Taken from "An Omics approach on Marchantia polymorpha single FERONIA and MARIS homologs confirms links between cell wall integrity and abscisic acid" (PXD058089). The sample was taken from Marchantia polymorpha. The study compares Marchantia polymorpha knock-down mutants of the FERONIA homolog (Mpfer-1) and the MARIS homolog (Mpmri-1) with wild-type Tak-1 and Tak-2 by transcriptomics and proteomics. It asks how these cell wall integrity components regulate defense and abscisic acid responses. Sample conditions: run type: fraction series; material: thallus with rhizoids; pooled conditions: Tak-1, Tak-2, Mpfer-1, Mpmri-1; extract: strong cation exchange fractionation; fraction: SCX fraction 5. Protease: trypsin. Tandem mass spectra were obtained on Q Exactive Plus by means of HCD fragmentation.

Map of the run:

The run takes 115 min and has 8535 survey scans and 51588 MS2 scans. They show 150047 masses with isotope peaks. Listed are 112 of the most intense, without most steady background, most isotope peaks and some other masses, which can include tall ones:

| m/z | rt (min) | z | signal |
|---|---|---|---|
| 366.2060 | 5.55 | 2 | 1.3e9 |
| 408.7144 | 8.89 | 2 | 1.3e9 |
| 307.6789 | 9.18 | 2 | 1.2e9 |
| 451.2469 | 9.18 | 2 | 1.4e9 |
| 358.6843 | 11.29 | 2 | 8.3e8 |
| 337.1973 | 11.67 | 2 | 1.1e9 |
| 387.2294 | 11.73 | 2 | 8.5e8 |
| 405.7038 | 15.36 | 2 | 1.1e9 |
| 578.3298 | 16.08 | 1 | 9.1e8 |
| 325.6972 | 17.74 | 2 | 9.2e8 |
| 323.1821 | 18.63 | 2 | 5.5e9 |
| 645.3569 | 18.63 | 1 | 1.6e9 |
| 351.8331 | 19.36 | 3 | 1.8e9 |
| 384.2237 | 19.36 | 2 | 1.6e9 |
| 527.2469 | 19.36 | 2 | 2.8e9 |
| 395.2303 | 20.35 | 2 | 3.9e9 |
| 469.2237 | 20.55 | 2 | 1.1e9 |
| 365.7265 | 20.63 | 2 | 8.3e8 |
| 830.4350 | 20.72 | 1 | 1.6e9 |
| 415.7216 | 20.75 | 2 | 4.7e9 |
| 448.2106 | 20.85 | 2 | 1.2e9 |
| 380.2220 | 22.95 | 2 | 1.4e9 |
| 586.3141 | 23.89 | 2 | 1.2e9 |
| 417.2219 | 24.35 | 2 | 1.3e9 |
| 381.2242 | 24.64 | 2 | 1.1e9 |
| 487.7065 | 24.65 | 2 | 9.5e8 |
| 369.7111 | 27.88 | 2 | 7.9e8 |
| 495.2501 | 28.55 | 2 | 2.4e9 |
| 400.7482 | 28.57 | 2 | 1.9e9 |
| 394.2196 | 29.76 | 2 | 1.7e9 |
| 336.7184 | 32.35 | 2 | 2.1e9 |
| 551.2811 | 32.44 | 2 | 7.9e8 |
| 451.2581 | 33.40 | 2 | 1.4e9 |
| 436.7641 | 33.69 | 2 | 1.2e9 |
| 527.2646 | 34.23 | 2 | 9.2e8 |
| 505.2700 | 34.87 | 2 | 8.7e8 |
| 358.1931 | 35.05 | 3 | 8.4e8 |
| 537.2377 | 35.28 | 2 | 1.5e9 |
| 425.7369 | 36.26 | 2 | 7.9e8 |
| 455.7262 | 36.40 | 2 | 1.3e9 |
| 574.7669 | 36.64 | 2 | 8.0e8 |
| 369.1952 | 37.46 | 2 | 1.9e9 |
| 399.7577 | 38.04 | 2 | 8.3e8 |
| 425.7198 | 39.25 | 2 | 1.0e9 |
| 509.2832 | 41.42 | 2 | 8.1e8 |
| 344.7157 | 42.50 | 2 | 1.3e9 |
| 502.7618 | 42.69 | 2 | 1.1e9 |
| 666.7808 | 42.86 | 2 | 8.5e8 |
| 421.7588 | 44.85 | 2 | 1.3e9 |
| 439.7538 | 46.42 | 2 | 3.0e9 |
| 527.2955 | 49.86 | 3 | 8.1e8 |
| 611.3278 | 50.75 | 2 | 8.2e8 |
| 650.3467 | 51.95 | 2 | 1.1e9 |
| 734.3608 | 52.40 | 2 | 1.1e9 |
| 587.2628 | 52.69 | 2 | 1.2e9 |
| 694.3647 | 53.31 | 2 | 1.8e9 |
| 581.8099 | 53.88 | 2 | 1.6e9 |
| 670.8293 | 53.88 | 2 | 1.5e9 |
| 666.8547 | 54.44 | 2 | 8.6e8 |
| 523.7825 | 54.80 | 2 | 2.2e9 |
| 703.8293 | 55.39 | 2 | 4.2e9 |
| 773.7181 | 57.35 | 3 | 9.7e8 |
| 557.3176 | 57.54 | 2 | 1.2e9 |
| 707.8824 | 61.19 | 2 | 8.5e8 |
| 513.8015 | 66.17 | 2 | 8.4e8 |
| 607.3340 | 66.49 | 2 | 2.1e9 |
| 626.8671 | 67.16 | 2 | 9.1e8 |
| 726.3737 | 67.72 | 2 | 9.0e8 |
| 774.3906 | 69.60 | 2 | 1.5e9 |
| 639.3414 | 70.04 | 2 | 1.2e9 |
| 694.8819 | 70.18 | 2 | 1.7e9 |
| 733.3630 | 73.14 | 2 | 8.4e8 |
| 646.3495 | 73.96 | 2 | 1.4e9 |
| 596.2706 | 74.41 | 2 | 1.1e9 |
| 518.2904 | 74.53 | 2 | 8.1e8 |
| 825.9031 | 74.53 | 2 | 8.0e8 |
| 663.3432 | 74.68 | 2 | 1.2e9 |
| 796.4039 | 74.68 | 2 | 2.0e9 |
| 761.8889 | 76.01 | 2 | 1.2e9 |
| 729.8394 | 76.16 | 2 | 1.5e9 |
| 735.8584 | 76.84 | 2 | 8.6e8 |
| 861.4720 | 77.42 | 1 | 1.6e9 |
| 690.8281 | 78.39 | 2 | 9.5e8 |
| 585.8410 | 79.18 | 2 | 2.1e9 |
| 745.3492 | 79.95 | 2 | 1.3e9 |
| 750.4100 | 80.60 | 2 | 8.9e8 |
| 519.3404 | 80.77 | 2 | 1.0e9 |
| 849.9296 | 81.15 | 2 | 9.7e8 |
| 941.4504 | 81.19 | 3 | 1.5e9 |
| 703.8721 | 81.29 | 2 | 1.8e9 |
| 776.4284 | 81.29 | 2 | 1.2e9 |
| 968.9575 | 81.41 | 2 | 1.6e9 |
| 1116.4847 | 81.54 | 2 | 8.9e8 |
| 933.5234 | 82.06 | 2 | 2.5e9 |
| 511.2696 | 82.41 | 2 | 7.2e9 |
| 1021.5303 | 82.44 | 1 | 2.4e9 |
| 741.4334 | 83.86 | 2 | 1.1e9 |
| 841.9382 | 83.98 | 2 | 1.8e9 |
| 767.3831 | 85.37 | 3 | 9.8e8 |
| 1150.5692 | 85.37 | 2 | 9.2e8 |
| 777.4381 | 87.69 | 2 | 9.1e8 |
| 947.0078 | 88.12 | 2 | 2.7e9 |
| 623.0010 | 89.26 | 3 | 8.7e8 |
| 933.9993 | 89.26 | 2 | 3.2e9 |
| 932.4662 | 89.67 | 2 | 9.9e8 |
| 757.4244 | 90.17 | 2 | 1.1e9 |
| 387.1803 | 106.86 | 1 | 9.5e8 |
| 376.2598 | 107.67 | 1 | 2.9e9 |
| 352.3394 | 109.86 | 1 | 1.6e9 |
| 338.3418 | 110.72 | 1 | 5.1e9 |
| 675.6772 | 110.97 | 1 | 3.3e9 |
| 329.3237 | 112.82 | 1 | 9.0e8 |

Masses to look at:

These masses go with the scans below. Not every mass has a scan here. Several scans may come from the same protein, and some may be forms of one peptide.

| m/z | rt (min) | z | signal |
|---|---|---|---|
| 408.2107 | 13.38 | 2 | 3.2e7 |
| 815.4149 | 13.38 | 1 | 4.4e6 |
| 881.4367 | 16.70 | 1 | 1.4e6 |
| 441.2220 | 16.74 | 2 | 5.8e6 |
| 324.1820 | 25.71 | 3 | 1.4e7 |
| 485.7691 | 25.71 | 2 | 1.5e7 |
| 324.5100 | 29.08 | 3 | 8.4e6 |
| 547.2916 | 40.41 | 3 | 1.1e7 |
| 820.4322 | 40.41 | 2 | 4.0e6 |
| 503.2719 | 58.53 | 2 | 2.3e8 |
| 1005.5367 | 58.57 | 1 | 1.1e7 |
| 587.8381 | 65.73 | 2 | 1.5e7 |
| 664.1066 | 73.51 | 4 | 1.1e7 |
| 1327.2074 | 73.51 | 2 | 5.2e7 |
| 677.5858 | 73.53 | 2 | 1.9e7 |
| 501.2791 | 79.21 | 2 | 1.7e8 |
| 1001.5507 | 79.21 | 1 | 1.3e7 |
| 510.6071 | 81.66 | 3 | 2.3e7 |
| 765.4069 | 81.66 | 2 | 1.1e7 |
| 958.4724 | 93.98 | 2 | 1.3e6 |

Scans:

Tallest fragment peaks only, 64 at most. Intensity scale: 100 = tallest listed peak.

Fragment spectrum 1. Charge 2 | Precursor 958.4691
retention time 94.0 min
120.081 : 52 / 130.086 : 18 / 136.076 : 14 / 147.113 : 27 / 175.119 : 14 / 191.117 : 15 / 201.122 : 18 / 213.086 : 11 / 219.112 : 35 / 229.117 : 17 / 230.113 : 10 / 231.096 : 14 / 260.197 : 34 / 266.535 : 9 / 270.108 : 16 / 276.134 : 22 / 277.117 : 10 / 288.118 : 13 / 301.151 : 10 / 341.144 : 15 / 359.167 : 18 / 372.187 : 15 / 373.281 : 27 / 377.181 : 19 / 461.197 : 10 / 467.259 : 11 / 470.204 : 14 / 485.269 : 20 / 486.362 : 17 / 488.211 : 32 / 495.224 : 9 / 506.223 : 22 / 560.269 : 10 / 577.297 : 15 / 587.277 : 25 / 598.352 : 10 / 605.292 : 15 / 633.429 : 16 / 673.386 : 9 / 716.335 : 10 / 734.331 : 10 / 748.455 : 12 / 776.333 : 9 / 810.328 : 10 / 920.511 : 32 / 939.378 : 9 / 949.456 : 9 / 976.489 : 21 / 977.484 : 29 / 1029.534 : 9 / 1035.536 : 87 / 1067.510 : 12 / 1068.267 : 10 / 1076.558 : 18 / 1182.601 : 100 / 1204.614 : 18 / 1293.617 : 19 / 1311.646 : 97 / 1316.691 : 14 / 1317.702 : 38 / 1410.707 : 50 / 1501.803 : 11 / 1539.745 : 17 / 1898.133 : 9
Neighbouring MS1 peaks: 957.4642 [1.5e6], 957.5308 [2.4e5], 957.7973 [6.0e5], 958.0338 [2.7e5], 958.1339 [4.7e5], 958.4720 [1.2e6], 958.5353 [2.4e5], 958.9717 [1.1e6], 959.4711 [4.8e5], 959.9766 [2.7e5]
Identified fragments: 120.081 is imm F | 130.086 is y1-NH3 | 147.113 is y1 | 191.117 is a2 | 201.122 is int EV-CO | 213.086 is int TE-H2O | 219.112 is b2 | 229.117 is int EV | 230.113 is int AGT | 231.096 is int TE | 260.197 is y2 | 270.108 is int GTE-H2O | 276.134 is b3 | 277.117 is int EF | 288.118 is int GTE | 359.167 is b4-H2O | 373.281 is y3 | 377.181 is b4 | 486.362 is y4 | 488.211 is b5-H2O | 506.223 is b5 | 577.297 is a6 | 587.277 is b6-H2O | 605.292 is b6 | 633.429 is y5 | 734.331 is b7 | 748.455 is y6 | 920.511 is y8 | 949.456 is precursor-H2O^2 | 1035.536 is y9 | 1182.601 is y10 | 1293.617 is y11-H2O | 1311.646 is y11 | 1410.707 is y12 | 1539.745 is y13
Putative peptide: FAGTEVEFN[+0.9840]GDDFLLLK (secure)

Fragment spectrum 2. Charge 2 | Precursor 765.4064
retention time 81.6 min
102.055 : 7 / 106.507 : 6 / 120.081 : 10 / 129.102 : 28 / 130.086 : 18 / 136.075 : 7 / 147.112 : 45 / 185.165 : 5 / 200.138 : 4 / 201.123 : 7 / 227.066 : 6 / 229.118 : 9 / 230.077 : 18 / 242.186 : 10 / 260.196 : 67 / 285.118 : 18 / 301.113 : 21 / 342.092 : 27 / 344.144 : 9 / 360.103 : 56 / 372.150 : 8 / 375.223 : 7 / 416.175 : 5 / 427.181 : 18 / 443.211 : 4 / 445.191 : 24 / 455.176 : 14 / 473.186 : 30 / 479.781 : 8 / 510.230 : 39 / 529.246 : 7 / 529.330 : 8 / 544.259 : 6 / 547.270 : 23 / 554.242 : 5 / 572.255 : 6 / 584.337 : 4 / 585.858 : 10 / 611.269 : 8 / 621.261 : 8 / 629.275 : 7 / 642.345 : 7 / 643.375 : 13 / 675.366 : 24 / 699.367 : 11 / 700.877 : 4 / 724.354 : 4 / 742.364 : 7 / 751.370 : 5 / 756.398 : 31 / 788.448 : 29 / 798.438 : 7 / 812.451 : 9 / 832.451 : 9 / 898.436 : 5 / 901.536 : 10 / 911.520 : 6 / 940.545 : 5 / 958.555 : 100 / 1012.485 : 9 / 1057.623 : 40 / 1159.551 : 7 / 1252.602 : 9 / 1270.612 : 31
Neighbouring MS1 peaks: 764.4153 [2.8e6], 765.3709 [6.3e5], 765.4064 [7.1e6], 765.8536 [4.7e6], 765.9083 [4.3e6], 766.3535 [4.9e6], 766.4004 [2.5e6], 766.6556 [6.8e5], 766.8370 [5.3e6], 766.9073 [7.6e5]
Identified fragments: 102.055 is a1 | 129.102 is y1-H2O | 130.086 is y1-NH3 | 147.112 is y1 | 201.123 is int DL-CO | 227.066 is b2-H2O | 229.118 is int DL | 242.186 is y2-H2O | 260.196 is y2 | 342.092 is b3-H2O | 344.144 is int DDL | 360.103 is b3 | 375.223 is y3 | 416.175 is int KGDD | 443.211 is int DDLV | 445.191 is a4 | 455.176 is b4-H2O | 473.186 is b4 | 479.781 is y9^2 | 544.259 is a5 | 547.270 is y5 | 554.242 is b5-H2O | 572.255 is b5 | 585.858 is y11^2 | 611.269 is b6-H2O | 629.275 is b6 | 643.375 is y12^2 | 675.366 is y6 | 700.877 is y13^2 | 724.354 is b7-H2O | 742.364 is b7 | 756.398 is precursor-H2O^2 | 788.448 is y7 | 901.536 is y8 | 940.545 is y9-H2O | 958.555 is y9 | 1057.623 is y10 | 1252.602 is b12-H2O | 1270.612 is b12
Putative peptide: EDDLVGLLKGDDIK (secure)

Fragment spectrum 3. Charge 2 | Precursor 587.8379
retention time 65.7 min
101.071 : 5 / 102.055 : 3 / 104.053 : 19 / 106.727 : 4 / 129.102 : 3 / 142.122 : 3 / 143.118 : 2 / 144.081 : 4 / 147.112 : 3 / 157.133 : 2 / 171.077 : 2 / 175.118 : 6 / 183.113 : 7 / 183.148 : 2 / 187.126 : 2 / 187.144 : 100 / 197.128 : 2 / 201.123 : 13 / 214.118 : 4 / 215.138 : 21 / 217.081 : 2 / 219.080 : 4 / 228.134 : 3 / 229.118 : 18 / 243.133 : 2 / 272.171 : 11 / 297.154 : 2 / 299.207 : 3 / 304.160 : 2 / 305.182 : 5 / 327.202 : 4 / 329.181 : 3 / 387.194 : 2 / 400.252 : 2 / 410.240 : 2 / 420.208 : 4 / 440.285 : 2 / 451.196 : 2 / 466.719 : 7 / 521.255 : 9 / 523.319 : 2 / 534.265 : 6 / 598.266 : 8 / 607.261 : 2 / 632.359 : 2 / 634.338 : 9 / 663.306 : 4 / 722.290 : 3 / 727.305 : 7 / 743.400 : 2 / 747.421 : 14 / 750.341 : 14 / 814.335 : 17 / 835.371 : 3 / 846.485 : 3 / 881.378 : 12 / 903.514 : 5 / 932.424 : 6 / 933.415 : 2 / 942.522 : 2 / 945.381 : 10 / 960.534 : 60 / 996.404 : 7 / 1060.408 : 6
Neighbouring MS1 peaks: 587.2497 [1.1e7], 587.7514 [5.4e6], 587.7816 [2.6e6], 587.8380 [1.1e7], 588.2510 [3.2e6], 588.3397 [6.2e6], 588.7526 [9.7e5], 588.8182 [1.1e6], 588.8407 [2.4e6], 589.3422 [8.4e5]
Identified fragments: 129.102 is y1-H2O | 147.112 is y1 | 187.144 is a2 | 197.128 is b2-H2O | 201.123 is y2-NH3 | 214.118 is int GGV | 215.138 is b2 | 217.081 is int TD | 228.134 is int IGG | 305.182 is y3 | 327.202 is int IGGV | 329.181 is b4 | 410.240 is b5-H2O | 420.208 is y4 | 521.255 is y5 | 523.319 is b6-H2O | 634.338 is y6 | 747.421 is y7 | 846.485 is y8 | 903.514 is y9 | 942.522 is y10-H2O | 960.534 is y10
Putative peptide: TIGGVLLTDSAK (secure)

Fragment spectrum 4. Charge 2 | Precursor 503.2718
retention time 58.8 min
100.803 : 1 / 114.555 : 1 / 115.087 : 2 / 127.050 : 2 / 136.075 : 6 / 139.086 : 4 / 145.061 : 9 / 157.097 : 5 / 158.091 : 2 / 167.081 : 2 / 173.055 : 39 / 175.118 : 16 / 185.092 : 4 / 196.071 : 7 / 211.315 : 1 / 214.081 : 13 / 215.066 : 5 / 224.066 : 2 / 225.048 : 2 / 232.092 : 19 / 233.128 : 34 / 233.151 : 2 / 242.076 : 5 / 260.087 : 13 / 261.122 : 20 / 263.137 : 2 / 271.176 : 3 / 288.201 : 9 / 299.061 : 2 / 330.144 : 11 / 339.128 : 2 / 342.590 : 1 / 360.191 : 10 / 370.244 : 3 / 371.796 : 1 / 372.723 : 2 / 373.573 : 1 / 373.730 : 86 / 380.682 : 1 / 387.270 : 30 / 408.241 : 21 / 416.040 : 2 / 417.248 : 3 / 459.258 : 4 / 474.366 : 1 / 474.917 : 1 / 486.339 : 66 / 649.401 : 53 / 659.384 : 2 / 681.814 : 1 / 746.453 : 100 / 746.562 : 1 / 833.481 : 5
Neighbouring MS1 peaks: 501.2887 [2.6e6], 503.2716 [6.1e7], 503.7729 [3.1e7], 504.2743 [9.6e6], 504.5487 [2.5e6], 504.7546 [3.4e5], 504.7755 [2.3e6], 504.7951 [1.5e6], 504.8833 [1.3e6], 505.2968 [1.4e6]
Identified fragments: 136.075 is imm Y | 145.061 is a2 | 157.097 is int SP-CO | 158.091 is y1-NH3 | 167.081 is int SP-H2O | 173.055 is b2 | 175.118 is y1 | 185.092 is int SP | 232.092 is a3 | 233.128 is int PY-CO | 242.076 is b3-H2O | 260.087 is b3 | 261.122 is int PY | 263.137 is int YV | 271.176 is y2-NH3 | 288.201 is y2 | 339.128 is b4-H2O | 360.191 is int PYV | 370.244 is y3-NH3 | 373.730 is y6^2 | 387.270 is y3 | 408.241 is y7-H2O^2 | 417.248 is y7^2 | 459.258 is int PYVV | 486.339 is y4 | 649.401 is y5 | 746.453 is y6 | 833.481 is y7
Putative peptide: DGSPYVVLR (secure)

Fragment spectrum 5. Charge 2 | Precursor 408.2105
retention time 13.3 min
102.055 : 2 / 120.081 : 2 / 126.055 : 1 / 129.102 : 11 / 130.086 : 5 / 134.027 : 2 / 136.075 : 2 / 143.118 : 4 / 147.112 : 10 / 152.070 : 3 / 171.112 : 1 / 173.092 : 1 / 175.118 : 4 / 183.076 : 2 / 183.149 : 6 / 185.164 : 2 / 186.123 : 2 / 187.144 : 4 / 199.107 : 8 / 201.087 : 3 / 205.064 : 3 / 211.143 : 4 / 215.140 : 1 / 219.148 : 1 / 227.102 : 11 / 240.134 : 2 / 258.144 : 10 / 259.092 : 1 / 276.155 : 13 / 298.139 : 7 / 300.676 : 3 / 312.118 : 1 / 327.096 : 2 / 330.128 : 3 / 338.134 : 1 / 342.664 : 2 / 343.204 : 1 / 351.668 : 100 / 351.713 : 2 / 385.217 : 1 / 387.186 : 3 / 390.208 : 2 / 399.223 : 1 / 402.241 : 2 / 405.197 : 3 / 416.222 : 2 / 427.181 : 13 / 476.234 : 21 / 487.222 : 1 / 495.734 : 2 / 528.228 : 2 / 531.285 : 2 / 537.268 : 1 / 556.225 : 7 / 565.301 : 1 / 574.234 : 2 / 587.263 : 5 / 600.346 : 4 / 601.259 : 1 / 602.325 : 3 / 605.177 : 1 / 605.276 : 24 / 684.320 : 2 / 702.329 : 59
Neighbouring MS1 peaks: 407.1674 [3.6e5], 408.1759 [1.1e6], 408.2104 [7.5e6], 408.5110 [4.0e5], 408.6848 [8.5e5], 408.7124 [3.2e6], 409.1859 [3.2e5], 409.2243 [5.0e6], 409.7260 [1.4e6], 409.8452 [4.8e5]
Identified fragments: 102.055 is imm E | 129.102 is y1-H2O | 130.086 is y1-NH3 | 147.112 is y1 | 173.092 is int EA-CO | 183.076 is int EA-H2O | 183.149 is a2 | 199.107 is int PE-CO | 201.087 is int EA | 211.143 is b2 | 227.102 is int PE | 258.144 is y2-H2O | 259.092 is int EE | 276.155 is y2 | 298.139 is int PEA | 312.118 is int EAE-H2O | 330.128 is int EAE | 342.664 is y6-H2O^2 | 351.668 is y6^2 | 387.186 is y3-H2O | 405.197 is y3 | 427.181 is int PEAE | 476.234 is y4 | 556.225 is int PEAEE | 587.263 is y5-H2O | 605.276 is y5 | 684.320 is y6-H2O | 702.329 is y6
Putative peptide: IPEAEEK (secure)

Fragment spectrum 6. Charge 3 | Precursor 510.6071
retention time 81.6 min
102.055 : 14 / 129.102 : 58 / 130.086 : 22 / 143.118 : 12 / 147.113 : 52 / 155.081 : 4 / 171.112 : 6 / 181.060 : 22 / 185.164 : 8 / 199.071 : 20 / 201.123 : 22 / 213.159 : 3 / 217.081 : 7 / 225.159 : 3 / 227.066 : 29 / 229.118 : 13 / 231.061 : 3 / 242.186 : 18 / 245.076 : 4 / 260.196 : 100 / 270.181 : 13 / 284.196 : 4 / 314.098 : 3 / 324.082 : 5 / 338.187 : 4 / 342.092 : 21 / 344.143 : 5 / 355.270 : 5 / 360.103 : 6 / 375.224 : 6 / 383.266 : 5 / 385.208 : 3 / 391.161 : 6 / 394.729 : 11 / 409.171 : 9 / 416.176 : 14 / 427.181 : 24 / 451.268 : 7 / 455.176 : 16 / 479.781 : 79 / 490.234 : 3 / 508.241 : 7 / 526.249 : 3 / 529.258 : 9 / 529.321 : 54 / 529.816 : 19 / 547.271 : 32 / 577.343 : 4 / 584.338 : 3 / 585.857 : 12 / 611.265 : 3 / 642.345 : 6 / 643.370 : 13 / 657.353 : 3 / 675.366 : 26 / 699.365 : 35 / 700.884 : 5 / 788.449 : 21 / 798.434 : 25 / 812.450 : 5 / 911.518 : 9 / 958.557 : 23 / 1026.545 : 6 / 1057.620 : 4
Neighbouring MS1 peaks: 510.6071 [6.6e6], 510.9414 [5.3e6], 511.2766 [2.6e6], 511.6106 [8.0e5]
The same neutral mass as scan 2, in a different charge state and at about the same time. The peaks in common include scan 2's y6, y7, y9, y9^2, y10, y11^2, y12^2 and y13^2.
Identified fragments: 102.055 is a1 | 129.102 is y1-H2O | 130.086 is y1-NH3 | 143.118 is int GL-CO | 147.113 is y1 | 171.112 is int GL | 185.164 is int LV-CO | 201.123 is int DL-CO | 213.159 is int LV | 217.081 is a2 | 227.066 is b2-H2O | 229.118 is int DL | 231.061 is int DD | 242.186 is y2-H2O | 245.076 is b2 | 260.196 is y2 | 270.181 is int LVG | 284.196 is int GLL | 338.187 is y6^2 | 342.092 is b3-H2O | 344.143 is int DDL | 355.270 is int LLK | 360.103 is b3 | 375.224 is y3 | 383.266 is int LVGL | 385.208 is int DLVG | 394.729 is y7^2 | 416.176 is int KGDD | 451.268 is y8^2 | 455.176 is b4-H2O | 479.781 is y9^2 | 529.258 is y5-H2O | 529.321 is y10^2 | 547.271 is y5 | 577.343 is y11-NH3^2 | 585.857 is y11^2 | 611.265 is b6-H2O | 643.370 is y12^2 | 657.353 is y6-H2O | 675.366 is y6 | 700.884 is y13^2 | 788.449 is y7 | 958.557 is y9 | 1057.620 is y10
Putative peptide: EDDLVGLLKGDDIK (secure)

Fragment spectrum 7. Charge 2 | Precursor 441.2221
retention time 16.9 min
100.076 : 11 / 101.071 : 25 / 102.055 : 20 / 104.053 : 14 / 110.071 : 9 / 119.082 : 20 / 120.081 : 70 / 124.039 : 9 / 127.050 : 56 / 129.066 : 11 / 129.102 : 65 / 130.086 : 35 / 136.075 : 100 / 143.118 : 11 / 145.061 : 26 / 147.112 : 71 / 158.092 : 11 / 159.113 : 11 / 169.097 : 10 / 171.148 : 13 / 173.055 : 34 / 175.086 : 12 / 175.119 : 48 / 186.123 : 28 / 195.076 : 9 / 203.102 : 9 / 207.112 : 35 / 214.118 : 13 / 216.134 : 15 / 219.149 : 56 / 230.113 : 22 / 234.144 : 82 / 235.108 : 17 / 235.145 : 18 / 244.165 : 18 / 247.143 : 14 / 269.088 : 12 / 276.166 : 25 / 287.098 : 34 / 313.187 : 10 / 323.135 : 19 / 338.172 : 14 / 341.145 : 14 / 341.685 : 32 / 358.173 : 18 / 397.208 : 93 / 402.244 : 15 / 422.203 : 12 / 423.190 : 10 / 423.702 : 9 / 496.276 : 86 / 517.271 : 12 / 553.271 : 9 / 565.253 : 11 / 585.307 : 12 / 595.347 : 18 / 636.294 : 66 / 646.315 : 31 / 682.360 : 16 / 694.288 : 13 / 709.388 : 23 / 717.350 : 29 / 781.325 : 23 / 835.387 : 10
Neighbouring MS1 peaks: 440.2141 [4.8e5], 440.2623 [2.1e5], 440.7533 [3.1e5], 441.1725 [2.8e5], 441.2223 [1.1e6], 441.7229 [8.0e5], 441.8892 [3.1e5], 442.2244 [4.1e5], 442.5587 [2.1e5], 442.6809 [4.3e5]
Identified fragments: 129.102 is y1-H2O | 130.086 is y1-NH3 | 136.075 is imm Y | 145.061 is a2 | 147.112 is y1 | 173.055 is b2 | 216.134 is y2-H2O | 234.144 is y2 | 269.088 is b3-H2O | 287.098 is b3 | 313.187 is int NVV | 397.208 is y3 | 496.276 is y4 | 595.347 is y5 | 709.388 is y6
Putative peptide: GDNVVYSK (secure)

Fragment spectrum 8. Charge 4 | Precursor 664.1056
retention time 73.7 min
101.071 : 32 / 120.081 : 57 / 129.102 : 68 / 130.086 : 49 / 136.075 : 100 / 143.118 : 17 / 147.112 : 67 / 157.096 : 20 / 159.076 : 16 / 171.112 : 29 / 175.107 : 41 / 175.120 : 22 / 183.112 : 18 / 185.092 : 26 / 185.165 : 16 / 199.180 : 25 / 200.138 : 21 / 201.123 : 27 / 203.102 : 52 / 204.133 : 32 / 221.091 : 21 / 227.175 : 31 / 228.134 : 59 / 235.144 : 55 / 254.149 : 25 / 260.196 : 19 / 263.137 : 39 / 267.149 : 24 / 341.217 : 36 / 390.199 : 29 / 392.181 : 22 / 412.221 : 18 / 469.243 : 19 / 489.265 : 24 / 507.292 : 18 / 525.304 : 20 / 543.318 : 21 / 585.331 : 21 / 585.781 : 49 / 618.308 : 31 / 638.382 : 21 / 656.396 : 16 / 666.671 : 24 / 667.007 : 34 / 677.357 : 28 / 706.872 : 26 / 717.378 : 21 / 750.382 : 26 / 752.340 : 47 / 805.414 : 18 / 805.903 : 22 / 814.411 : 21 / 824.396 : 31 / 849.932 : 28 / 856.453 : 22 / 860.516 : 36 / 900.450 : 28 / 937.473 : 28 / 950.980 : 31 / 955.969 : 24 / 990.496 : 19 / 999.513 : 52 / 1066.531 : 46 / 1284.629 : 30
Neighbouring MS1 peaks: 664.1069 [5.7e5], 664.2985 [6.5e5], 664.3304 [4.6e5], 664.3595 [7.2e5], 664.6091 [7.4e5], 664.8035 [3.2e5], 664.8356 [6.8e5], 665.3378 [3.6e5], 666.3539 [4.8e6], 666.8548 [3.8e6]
Identified fragments: 101.071 is imm Q | 129.102 is y1-H2O | 130.086 is y1-NH3 | 143.118 is int GI-CO | 147.112 is y1 | 157.096 is int VG | 159.076 is int TG | 171.112 is int GI | 175.107 is a2 | 185.092 is b2-H2O | 199.180 is int IL-CO | 203.102 is b2 | 204.133 is y2 | 227.175 is int IL | 228.134 is int GGI | 341.217 is int GGIL | 390.199 is y4 | 412.221 is b5-H2O | 489.265 is y5 | 525.304 is b6-H2O | 543.318 is b6 | 585.781 is y12-NH3^2 | 618.308 is y6 | 638.382 is b7-H2O | 656.396 is b7 | 666.671 is y20^3 | 667.007 is y20^3+i | 706.872 is y14^2 | 717.378 is y7 | 750.382 is y15^2 | 805.414 is y16-H2O^2 | 805.903 is y16-NH3^2 | 814.411 is y16^2 | 849.932 is y17^2 | 900.450 is y18^2 | 950.980 is y19^2 | 990.496 is y20-H2O^2 | 999.513 is y20^2 | 1284.629 is y13
Putative peptide: TTGGILLPTTAQSKPQGGEVVEVGEGK (secure)

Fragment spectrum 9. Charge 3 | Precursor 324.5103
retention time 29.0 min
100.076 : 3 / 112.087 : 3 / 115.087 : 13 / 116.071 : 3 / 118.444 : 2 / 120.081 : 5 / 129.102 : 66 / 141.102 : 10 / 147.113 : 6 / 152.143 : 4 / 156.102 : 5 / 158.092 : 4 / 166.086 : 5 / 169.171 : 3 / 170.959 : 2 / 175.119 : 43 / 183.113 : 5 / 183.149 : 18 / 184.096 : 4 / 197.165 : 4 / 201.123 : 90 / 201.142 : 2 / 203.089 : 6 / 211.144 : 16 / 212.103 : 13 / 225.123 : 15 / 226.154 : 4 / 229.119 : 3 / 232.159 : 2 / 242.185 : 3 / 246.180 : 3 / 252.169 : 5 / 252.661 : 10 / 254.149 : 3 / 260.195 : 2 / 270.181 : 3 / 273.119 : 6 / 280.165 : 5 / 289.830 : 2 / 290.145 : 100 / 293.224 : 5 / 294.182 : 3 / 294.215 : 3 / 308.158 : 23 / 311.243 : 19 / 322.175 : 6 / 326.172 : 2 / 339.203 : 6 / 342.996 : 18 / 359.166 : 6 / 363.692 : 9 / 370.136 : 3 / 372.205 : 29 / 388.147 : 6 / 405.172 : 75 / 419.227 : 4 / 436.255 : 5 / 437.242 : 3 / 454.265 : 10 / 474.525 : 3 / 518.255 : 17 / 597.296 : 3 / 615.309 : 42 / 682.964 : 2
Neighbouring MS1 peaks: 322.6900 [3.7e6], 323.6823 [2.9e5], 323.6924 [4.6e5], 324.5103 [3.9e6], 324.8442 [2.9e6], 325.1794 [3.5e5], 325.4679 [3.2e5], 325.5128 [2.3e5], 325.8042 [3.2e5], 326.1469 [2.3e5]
Identified fragments: 112.087 is imm R-NH3 | 158.092 is y1-NH3 | 175.119 is y1 | 183.149 is int PL-CO | 201.123 is a2 | 203.089 is y3^2 | 211.144 is int PL | 226.154 is int KP | 229.119 is b2 | 242.185 is int LK | 273.119 is y2-NH3 | 290.145 is y2 | 308.158 is y5^2 | 326.172 is int PLN[+0.9840] | 339.203 is b3-H2O | 363.692 is y6-NH3^2 | 372.205 is y6^2 | 388.147 is y3-NH3 | 405.172 is y3 | 436.255 is b4-H2O | 437.242 is b4-NH3 | 454.265 is b4 | 518.255 is y4 | 597.296 is y5-H2O | 615.309 is y5
Putative peptide: DLKPLN[+0.9840]DR (secure)

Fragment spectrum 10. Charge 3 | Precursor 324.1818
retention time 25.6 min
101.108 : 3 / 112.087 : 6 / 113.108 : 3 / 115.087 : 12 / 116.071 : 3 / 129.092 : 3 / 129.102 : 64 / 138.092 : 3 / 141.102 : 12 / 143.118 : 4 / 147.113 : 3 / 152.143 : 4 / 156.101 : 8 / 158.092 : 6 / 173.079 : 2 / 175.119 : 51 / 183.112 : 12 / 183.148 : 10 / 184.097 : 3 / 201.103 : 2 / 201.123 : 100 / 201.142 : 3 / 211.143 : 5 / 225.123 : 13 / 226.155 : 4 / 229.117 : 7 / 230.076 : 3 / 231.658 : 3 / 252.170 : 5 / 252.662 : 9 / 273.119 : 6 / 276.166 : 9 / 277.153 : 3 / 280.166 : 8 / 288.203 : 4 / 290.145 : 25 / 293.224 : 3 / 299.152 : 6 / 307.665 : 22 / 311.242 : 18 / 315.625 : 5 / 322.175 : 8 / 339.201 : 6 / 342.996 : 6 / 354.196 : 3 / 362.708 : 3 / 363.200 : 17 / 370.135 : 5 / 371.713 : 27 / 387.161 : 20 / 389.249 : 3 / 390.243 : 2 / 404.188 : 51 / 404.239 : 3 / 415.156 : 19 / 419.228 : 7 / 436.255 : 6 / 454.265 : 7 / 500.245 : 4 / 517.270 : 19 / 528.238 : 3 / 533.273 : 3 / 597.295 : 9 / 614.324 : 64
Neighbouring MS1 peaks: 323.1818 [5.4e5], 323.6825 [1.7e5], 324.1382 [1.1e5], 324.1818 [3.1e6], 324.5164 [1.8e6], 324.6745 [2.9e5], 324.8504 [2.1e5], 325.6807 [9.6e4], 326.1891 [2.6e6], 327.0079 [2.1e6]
Relative to scan 9, this peptide measures about 0.99 Da lighter. Recurring here: scan 9's b2, b4, y1 and y2. Shifted by that mass, divided by the ion's charge: that scan's y3 to 404.188, y4 to 517.270, y5 to 614.324, y5^2 to 307.665, y6^2 to 371.713.
Identified fragments: 101.108 is imm K | 112.087 is imm R-NH3 | 158.092 is y1-NH3 | 175.119 is y1 | 183.148 is int PL-CO | 201.123 is a2 | 211.143 is int PL | 226.155 is int KP | 229.117 is b2 | 230.076 is int ND | 273.119 is y2-NH3 | 290.145 is y2 | 299.152 is y5-NH3^2 | 307.665 is y5^2 | 339.201 is b3-H2O | 362.708 is y6-H2O^2 | 363.200 is y6-NH3^2 | 371.713 is y6^2 | 387.161 is y3-NH3 | 404.188 is y3 | 436.255 is b4-H2O | 454.265 is b4 | 500.245 is y4-NH3 | 517.270 is y4 | 597.295 is y5-NH3 | 614.324 is y5
Putative peptide: DLKPLNDR (secure)

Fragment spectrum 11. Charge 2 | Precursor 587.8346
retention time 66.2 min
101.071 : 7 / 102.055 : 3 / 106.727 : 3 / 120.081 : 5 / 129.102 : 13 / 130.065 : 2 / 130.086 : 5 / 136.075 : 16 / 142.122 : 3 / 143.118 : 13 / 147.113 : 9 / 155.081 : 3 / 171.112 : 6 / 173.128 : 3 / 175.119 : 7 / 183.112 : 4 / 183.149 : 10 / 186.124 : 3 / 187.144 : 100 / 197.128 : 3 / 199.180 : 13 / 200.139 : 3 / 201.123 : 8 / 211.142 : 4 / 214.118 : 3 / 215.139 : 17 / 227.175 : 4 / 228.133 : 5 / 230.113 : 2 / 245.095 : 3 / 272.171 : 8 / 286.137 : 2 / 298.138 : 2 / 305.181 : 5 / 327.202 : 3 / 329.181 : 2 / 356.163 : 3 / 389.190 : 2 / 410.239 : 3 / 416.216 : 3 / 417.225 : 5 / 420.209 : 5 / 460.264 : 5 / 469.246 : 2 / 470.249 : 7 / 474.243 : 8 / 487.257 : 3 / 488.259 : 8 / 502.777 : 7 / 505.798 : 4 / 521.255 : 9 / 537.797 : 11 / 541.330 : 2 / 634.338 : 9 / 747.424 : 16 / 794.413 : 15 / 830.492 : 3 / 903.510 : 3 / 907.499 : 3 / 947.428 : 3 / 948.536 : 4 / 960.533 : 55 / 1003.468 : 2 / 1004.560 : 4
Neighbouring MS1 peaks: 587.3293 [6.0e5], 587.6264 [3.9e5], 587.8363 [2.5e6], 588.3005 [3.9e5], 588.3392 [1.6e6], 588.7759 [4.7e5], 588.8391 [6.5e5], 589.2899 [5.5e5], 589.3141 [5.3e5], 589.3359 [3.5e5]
The same precursor as scan 3. The peaks in common include scan 3's y1, y3, y4, y5, y6, y7, y9 and y10.
Identified fragments: 129.102 is y1-H2O | 130.086 is y1-NH3 | 143.118 is int IG-CO | 147.113 is y1 | 171.112 is int IG | 187.144 is a2 | 197.128 is b2-H2O | 199.180 is int LL-CO | 200.139 is y2-H2O | 201.123 is y2-NH3 | 214.118 is int GGV | 215.139 is b2 | 227.175 is int LL | 228.133 is int IGG | 305.181 is y3 | 327.202 is int IGGV | 329.181 is b4 | 410.239 is b5-H2O | 420.209 is y4 | 521.255 is y5 | 541.330 is b6 | 634.338 is y6 | 747.424 is y7 | 903.510 is y9 | 960.533 is y10
Putative peptide: TIGGVLLTDSAK (probable)

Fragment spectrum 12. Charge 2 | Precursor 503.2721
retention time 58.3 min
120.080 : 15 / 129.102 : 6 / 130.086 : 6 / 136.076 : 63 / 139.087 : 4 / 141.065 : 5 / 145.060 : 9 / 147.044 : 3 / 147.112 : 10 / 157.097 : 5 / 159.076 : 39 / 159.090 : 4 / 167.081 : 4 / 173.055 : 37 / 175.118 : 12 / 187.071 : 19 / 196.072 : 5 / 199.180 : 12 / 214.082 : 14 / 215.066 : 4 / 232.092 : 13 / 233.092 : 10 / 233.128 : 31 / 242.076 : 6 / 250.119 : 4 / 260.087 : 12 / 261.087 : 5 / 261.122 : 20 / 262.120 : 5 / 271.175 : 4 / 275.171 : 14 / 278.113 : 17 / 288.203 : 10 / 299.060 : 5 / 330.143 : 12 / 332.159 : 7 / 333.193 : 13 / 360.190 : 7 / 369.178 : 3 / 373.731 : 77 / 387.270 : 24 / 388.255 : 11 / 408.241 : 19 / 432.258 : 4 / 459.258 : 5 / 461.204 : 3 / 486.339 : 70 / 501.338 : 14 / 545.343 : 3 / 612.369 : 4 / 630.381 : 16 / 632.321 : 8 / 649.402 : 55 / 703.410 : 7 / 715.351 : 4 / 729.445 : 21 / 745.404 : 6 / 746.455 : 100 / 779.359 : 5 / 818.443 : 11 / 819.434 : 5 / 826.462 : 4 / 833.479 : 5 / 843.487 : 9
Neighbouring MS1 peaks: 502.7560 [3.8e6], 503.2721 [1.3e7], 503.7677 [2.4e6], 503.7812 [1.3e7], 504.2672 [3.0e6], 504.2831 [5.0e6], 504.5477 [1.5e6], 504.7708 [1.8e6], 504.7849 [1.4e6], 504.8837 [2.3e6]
The same precursor as scan 4. Shared peaks include scan 4's y1, y2, y3, y4, y5, y6, y6^2 and y7.
Identified fragments: 136.076 is imm Y | 145.060 is a2 | 173.055 is b2 | 175.118 is y1 | 232.092 is a3 | 233.128 is int PY-CO | 242.076 is b3-H2O | 260.087 is b3 | 261.122 is int PY | 271.175 is y2-NH3 | 288.203 is y2 | 360.190 is int PYV | 373.731 is y6^2 | 387.270 is y3 | 408.241 is y7-H2O^2 | 459.258 is int PYVV | 486.339 is y4 | 649.402 is y5 | 746.455 is y6 | 833.479 is y7
Putative peptide: DGSPYVVLR (secure)
Likely co-fragmented peptide: YNVELIGAK, 2+, precursor 503.78. Ions: 147.112 is y1 | 275.171 is y3 | 278.113 is b2 | 388.255 is y4 | 501.338 is y5 | 630.381 is y6 | 729.445 is y7 | 843.487 is y8

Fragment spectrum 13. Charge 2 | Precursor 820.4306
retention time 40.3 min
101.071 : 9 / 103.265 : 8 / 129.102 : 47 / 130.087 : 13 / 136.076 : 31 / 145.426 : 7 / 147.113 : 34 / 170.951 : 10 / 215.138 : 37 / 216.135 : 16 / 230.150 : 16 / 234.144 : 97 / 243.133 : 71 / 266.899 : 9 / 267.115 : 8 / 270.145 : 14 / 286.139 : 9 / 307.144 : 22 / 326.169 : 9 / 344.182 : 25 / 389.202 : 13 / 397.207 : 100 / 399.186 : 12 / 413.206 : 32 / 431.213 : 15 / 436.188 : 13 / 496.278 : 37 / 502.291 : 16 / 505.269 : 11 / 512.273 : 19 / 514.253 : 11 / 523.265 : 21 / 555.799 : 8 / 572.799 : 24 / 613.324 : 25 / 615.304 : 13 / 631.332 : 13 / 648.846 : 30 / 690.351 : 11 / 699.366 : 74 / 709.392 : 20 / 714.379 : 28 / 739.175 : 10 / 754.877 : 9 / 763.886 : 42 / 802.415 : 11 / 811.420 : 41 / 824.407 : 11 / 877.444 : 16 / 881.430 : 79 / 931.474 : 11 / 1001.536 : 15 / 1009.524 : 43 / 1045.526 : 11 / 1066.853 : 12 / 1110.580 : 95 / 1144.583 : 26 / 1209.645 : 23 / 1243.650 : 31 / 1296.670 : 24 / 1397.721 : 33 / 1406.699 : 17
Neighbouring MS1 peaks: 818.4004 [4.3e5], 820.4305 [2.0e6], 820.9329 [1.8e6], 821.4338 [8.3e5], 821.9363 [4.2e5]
Compared with scan 7, the neutral mass is about 758.42 Da heavier. Shared peaks include that scan's y1, y2, y3, y4 and y6. Shifted by that mass: scan 7's b2 to 931.474 (b9 here), b3 to 1045.526 (b10 here).
Identified fragments: 129.102 is y1-H2O | 130.087 is y1-NH3 | 136.076 is imm Y | 147.113 is y1 | 215.138 is a2 | 216.135 is y2-H2O | 230.150 is int TK | 234.144 is y2 | 243.133 is b2 | 326.169 is b3-H2O | 344.182 is b3 | 389.202 is int TSVT | 397.207 is y3 | 413.206 is b4-H2O | 431.213 is b4 | 496.278 is y4 | 505.269 is y9^2 | 512.273 is b5-H2O | 514.253 is b10-H2O^2 | 523.265 is b10^2 | 555.799 is y10^2 | 572.799 is b11^2 | 613.324 is b6-H2O | 631.332 is b6 | 648.846 is y12^2 | 690.351 is y13-H2O^2 | 699.366 is y13^2 | 709.392 is y6 | 754.877 is y14-H2O^2 | 763.886 is y14^2 | 811.420 is precursor-H2O^2 | 824.407 is y7 | 881.430 is y8 | 931.474 is b9 | 1009.524 is y9 | 1045.526 is b10 | 1110.580 is y10 | 1144.583 is b11 | 1209.645 is y11 | 1243.650 is b12 | 1296.670 is y12 | 1397.721 is y13 | 1406.699 is b13
Putative peptide: IETSVTKGDNVVYSK (secure)

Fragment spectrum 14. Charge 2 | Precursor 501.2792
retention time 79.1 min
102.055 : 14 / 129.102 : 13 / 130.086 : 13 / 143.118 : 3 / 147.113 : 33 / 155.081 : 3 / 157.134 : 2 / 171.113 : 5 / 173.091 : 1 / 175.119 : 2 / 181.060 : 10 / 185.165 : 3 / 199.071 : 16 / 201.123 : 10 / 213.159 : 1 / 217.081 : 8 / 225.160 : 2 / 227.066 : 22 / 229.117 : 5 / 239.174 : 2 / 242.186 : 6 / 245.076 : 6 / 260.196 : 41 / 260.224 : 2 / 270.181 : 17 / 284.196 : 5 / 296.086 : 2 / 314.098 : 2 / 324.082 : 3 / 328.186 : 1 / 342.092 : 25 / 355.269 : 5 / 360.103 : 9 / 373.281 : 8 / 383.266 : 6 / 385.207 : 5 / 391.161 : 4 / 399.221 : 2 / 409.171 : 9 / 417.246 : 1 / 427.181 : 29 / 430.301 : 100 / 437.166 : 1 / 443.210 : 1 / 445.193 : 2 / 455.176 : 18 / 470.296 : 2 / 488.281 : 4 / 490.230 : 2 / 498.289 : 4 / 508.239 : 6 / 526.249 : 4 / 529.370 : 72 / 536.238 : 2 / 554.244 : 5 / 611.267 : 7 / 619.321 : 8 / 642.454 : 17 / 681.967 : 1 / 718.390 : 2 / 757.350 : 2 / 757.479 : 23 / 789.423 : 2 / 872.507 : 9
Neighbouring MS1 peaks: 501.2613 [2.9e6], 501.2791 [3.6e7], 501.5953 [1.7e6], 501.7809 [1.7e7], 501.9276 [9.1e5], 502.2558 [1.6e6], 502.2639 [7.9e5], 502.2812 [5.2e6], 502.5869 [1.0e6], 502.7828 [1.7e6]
Compared with scan 2, the neutral mass is about 528.25 Da lighter. Shared peaks include scan 2's b3, y1 and y2. Shifted by that mass: scan 2's y8 to 373.281 (y3 here), y9 to 430.301 (y4 here), y10 to 529.370 (y5 here).
Identified fragments: 102.055 is a1 | 129.102 is y1-H2O | 130.086 is y1-NH3 | 143.118 is int GL-CO | 147.113 is y1 | 171.113 is int GL | 185.165 is int LV-CO | 201.123 is int DL-CO | 213.159 is int LV | 217.081 is a2 | 227.066 is b2-H2O | 229.117 is int DL | 242.186 is y2-H2O | 245.076 is b2 | 260.196 is y2 | 270.181 is int LVG | 284.196 is int GLL | 328.186 is int DLV | 342.092 is b3-H2O | 355.269 is y3-H2O | 360.103 is b3 | 373.281 is y3 | 383.266 is int LVGL | 385.207 is int DLVG | 430.301 is y4 | 455.176 is b4-H2O | 529.370 is y5 | 554.244 is b5-H2O | 611.267 is b6-H2O | 642.454 is y6 | 757.479 is y7 | 872.507 is y8
Putative peptide: EDDLVGLLK (secure)
Likely co-fragmented peptide: IAEEAGAAAVMALER, 3+, precursor 501.26. Ions: 175.119 is y1 | 417.246 is y3 | 443.210 is b4 | 488.281 is y4 | 619.321 is y5 | 718.390 is y6 | 789.423 is y7

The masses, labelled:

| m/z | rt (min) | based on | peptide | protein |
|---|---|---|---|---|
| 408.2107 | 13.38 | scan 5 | IPEAEEK | 20 kDa chaperonin, chloroplastic (A0A176VF36) |
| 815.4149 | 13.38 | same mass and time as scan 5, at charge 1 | IPEAEEK | 20 kDa chaperonin, chloroplastic (A0A176VF36) |
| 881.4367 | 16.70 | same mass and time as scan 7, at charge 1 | GDNVVYSK | 20 kDa chaperonin, chloroplastic (A0A176VF36) |
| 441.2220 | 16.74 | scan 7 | GDNVVYSK | 20 kDa chaperonin, chloroplastic (A0A176VF36) |
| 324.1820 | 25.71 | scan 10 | DLKPLNDR | 20 kDa chaperonin, chloroplastic (A0A176VF36) |
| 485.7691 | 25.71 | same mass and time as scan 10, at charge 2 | DLKPLNDR | 20 kDa chaperonin, chloroplastic (A0A176VF36) |
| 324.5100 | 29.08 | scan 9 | DLKPLN[+0.9840]DR | 20 kDa chaperonin, chloroplastic (A0A176VF36) |
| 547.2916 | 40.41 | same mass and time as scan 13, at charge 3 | IETSVTKGDNVVYSK | 20 kDa chaperonin, chloroplastic (A0A176VF36) |
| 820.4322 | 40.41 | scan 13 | IETSVTKGDNVVYSK | 20 kDa chaperonin, chloroplastic (A0A176VF36) |
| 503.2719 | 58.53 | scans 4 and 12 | DGSPYVVLR | 20 kDa chaperonin, chloroplastic (A0A176VF36) |
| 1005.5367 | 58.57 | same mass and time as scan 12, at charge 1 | DGSPYVVLR | 20 kDa chaperonin, chloroplastic (A0A176VF36) |
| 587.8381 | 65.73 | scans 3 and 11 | TIGGVLLTDSAK | 20 kDa chaperonin, chloroplastic (A0A176VF36) |
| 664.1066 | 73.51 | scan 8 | TTGGILLPTTAQSKPQGGEVVEVGEGK | 20 kDa chaperonin, chloroplastic (A0A176VF36) |
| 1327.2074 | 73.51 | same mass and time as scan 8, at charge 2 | TTGGILLPTTAQSKPQGGEVVEVGEGK | 20 kDa chaperonin, chloroplastic (A0A176VF36) |
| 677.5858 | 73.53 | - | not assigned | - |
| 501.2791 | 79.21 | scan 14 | EDDLVGLLK | 20 kDa chaperonin, chloroplastic (A0A176VF36) |
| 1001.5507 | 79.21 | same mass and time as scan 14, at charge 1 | EDDLVGLLK | 20 kDa chaperonin, chloroplastic (A0A176VF36) |
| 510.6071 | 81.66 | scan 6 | EDDLVGLLKGDDIK | 20 kDa chaperonin, chloroplastic (A0A176VF36) |
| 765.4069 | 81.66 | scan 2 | EDDLVGLLKGDDIK | 20 kDa chaperonin, chloroplastic (A0A176VF36) |
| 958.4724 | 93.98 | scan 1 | FAGTEVEFN[+0.9840]GDDFLLLK | 20 kDa chaperonin, chloroplastic (A0A176VF36) |

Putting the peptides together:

- Scans 1, 2, 3, 4, 5, 6, 7, 8, 9, 10, 11, 12, 13 and 14: 10 peptides of 20 kDa chaperonin, chloroplastic (AXG93_1040s1240, A0A176VF36). These scans cover residues 80-106, 113-166, 171-189 and 236-244 of its 253 residues.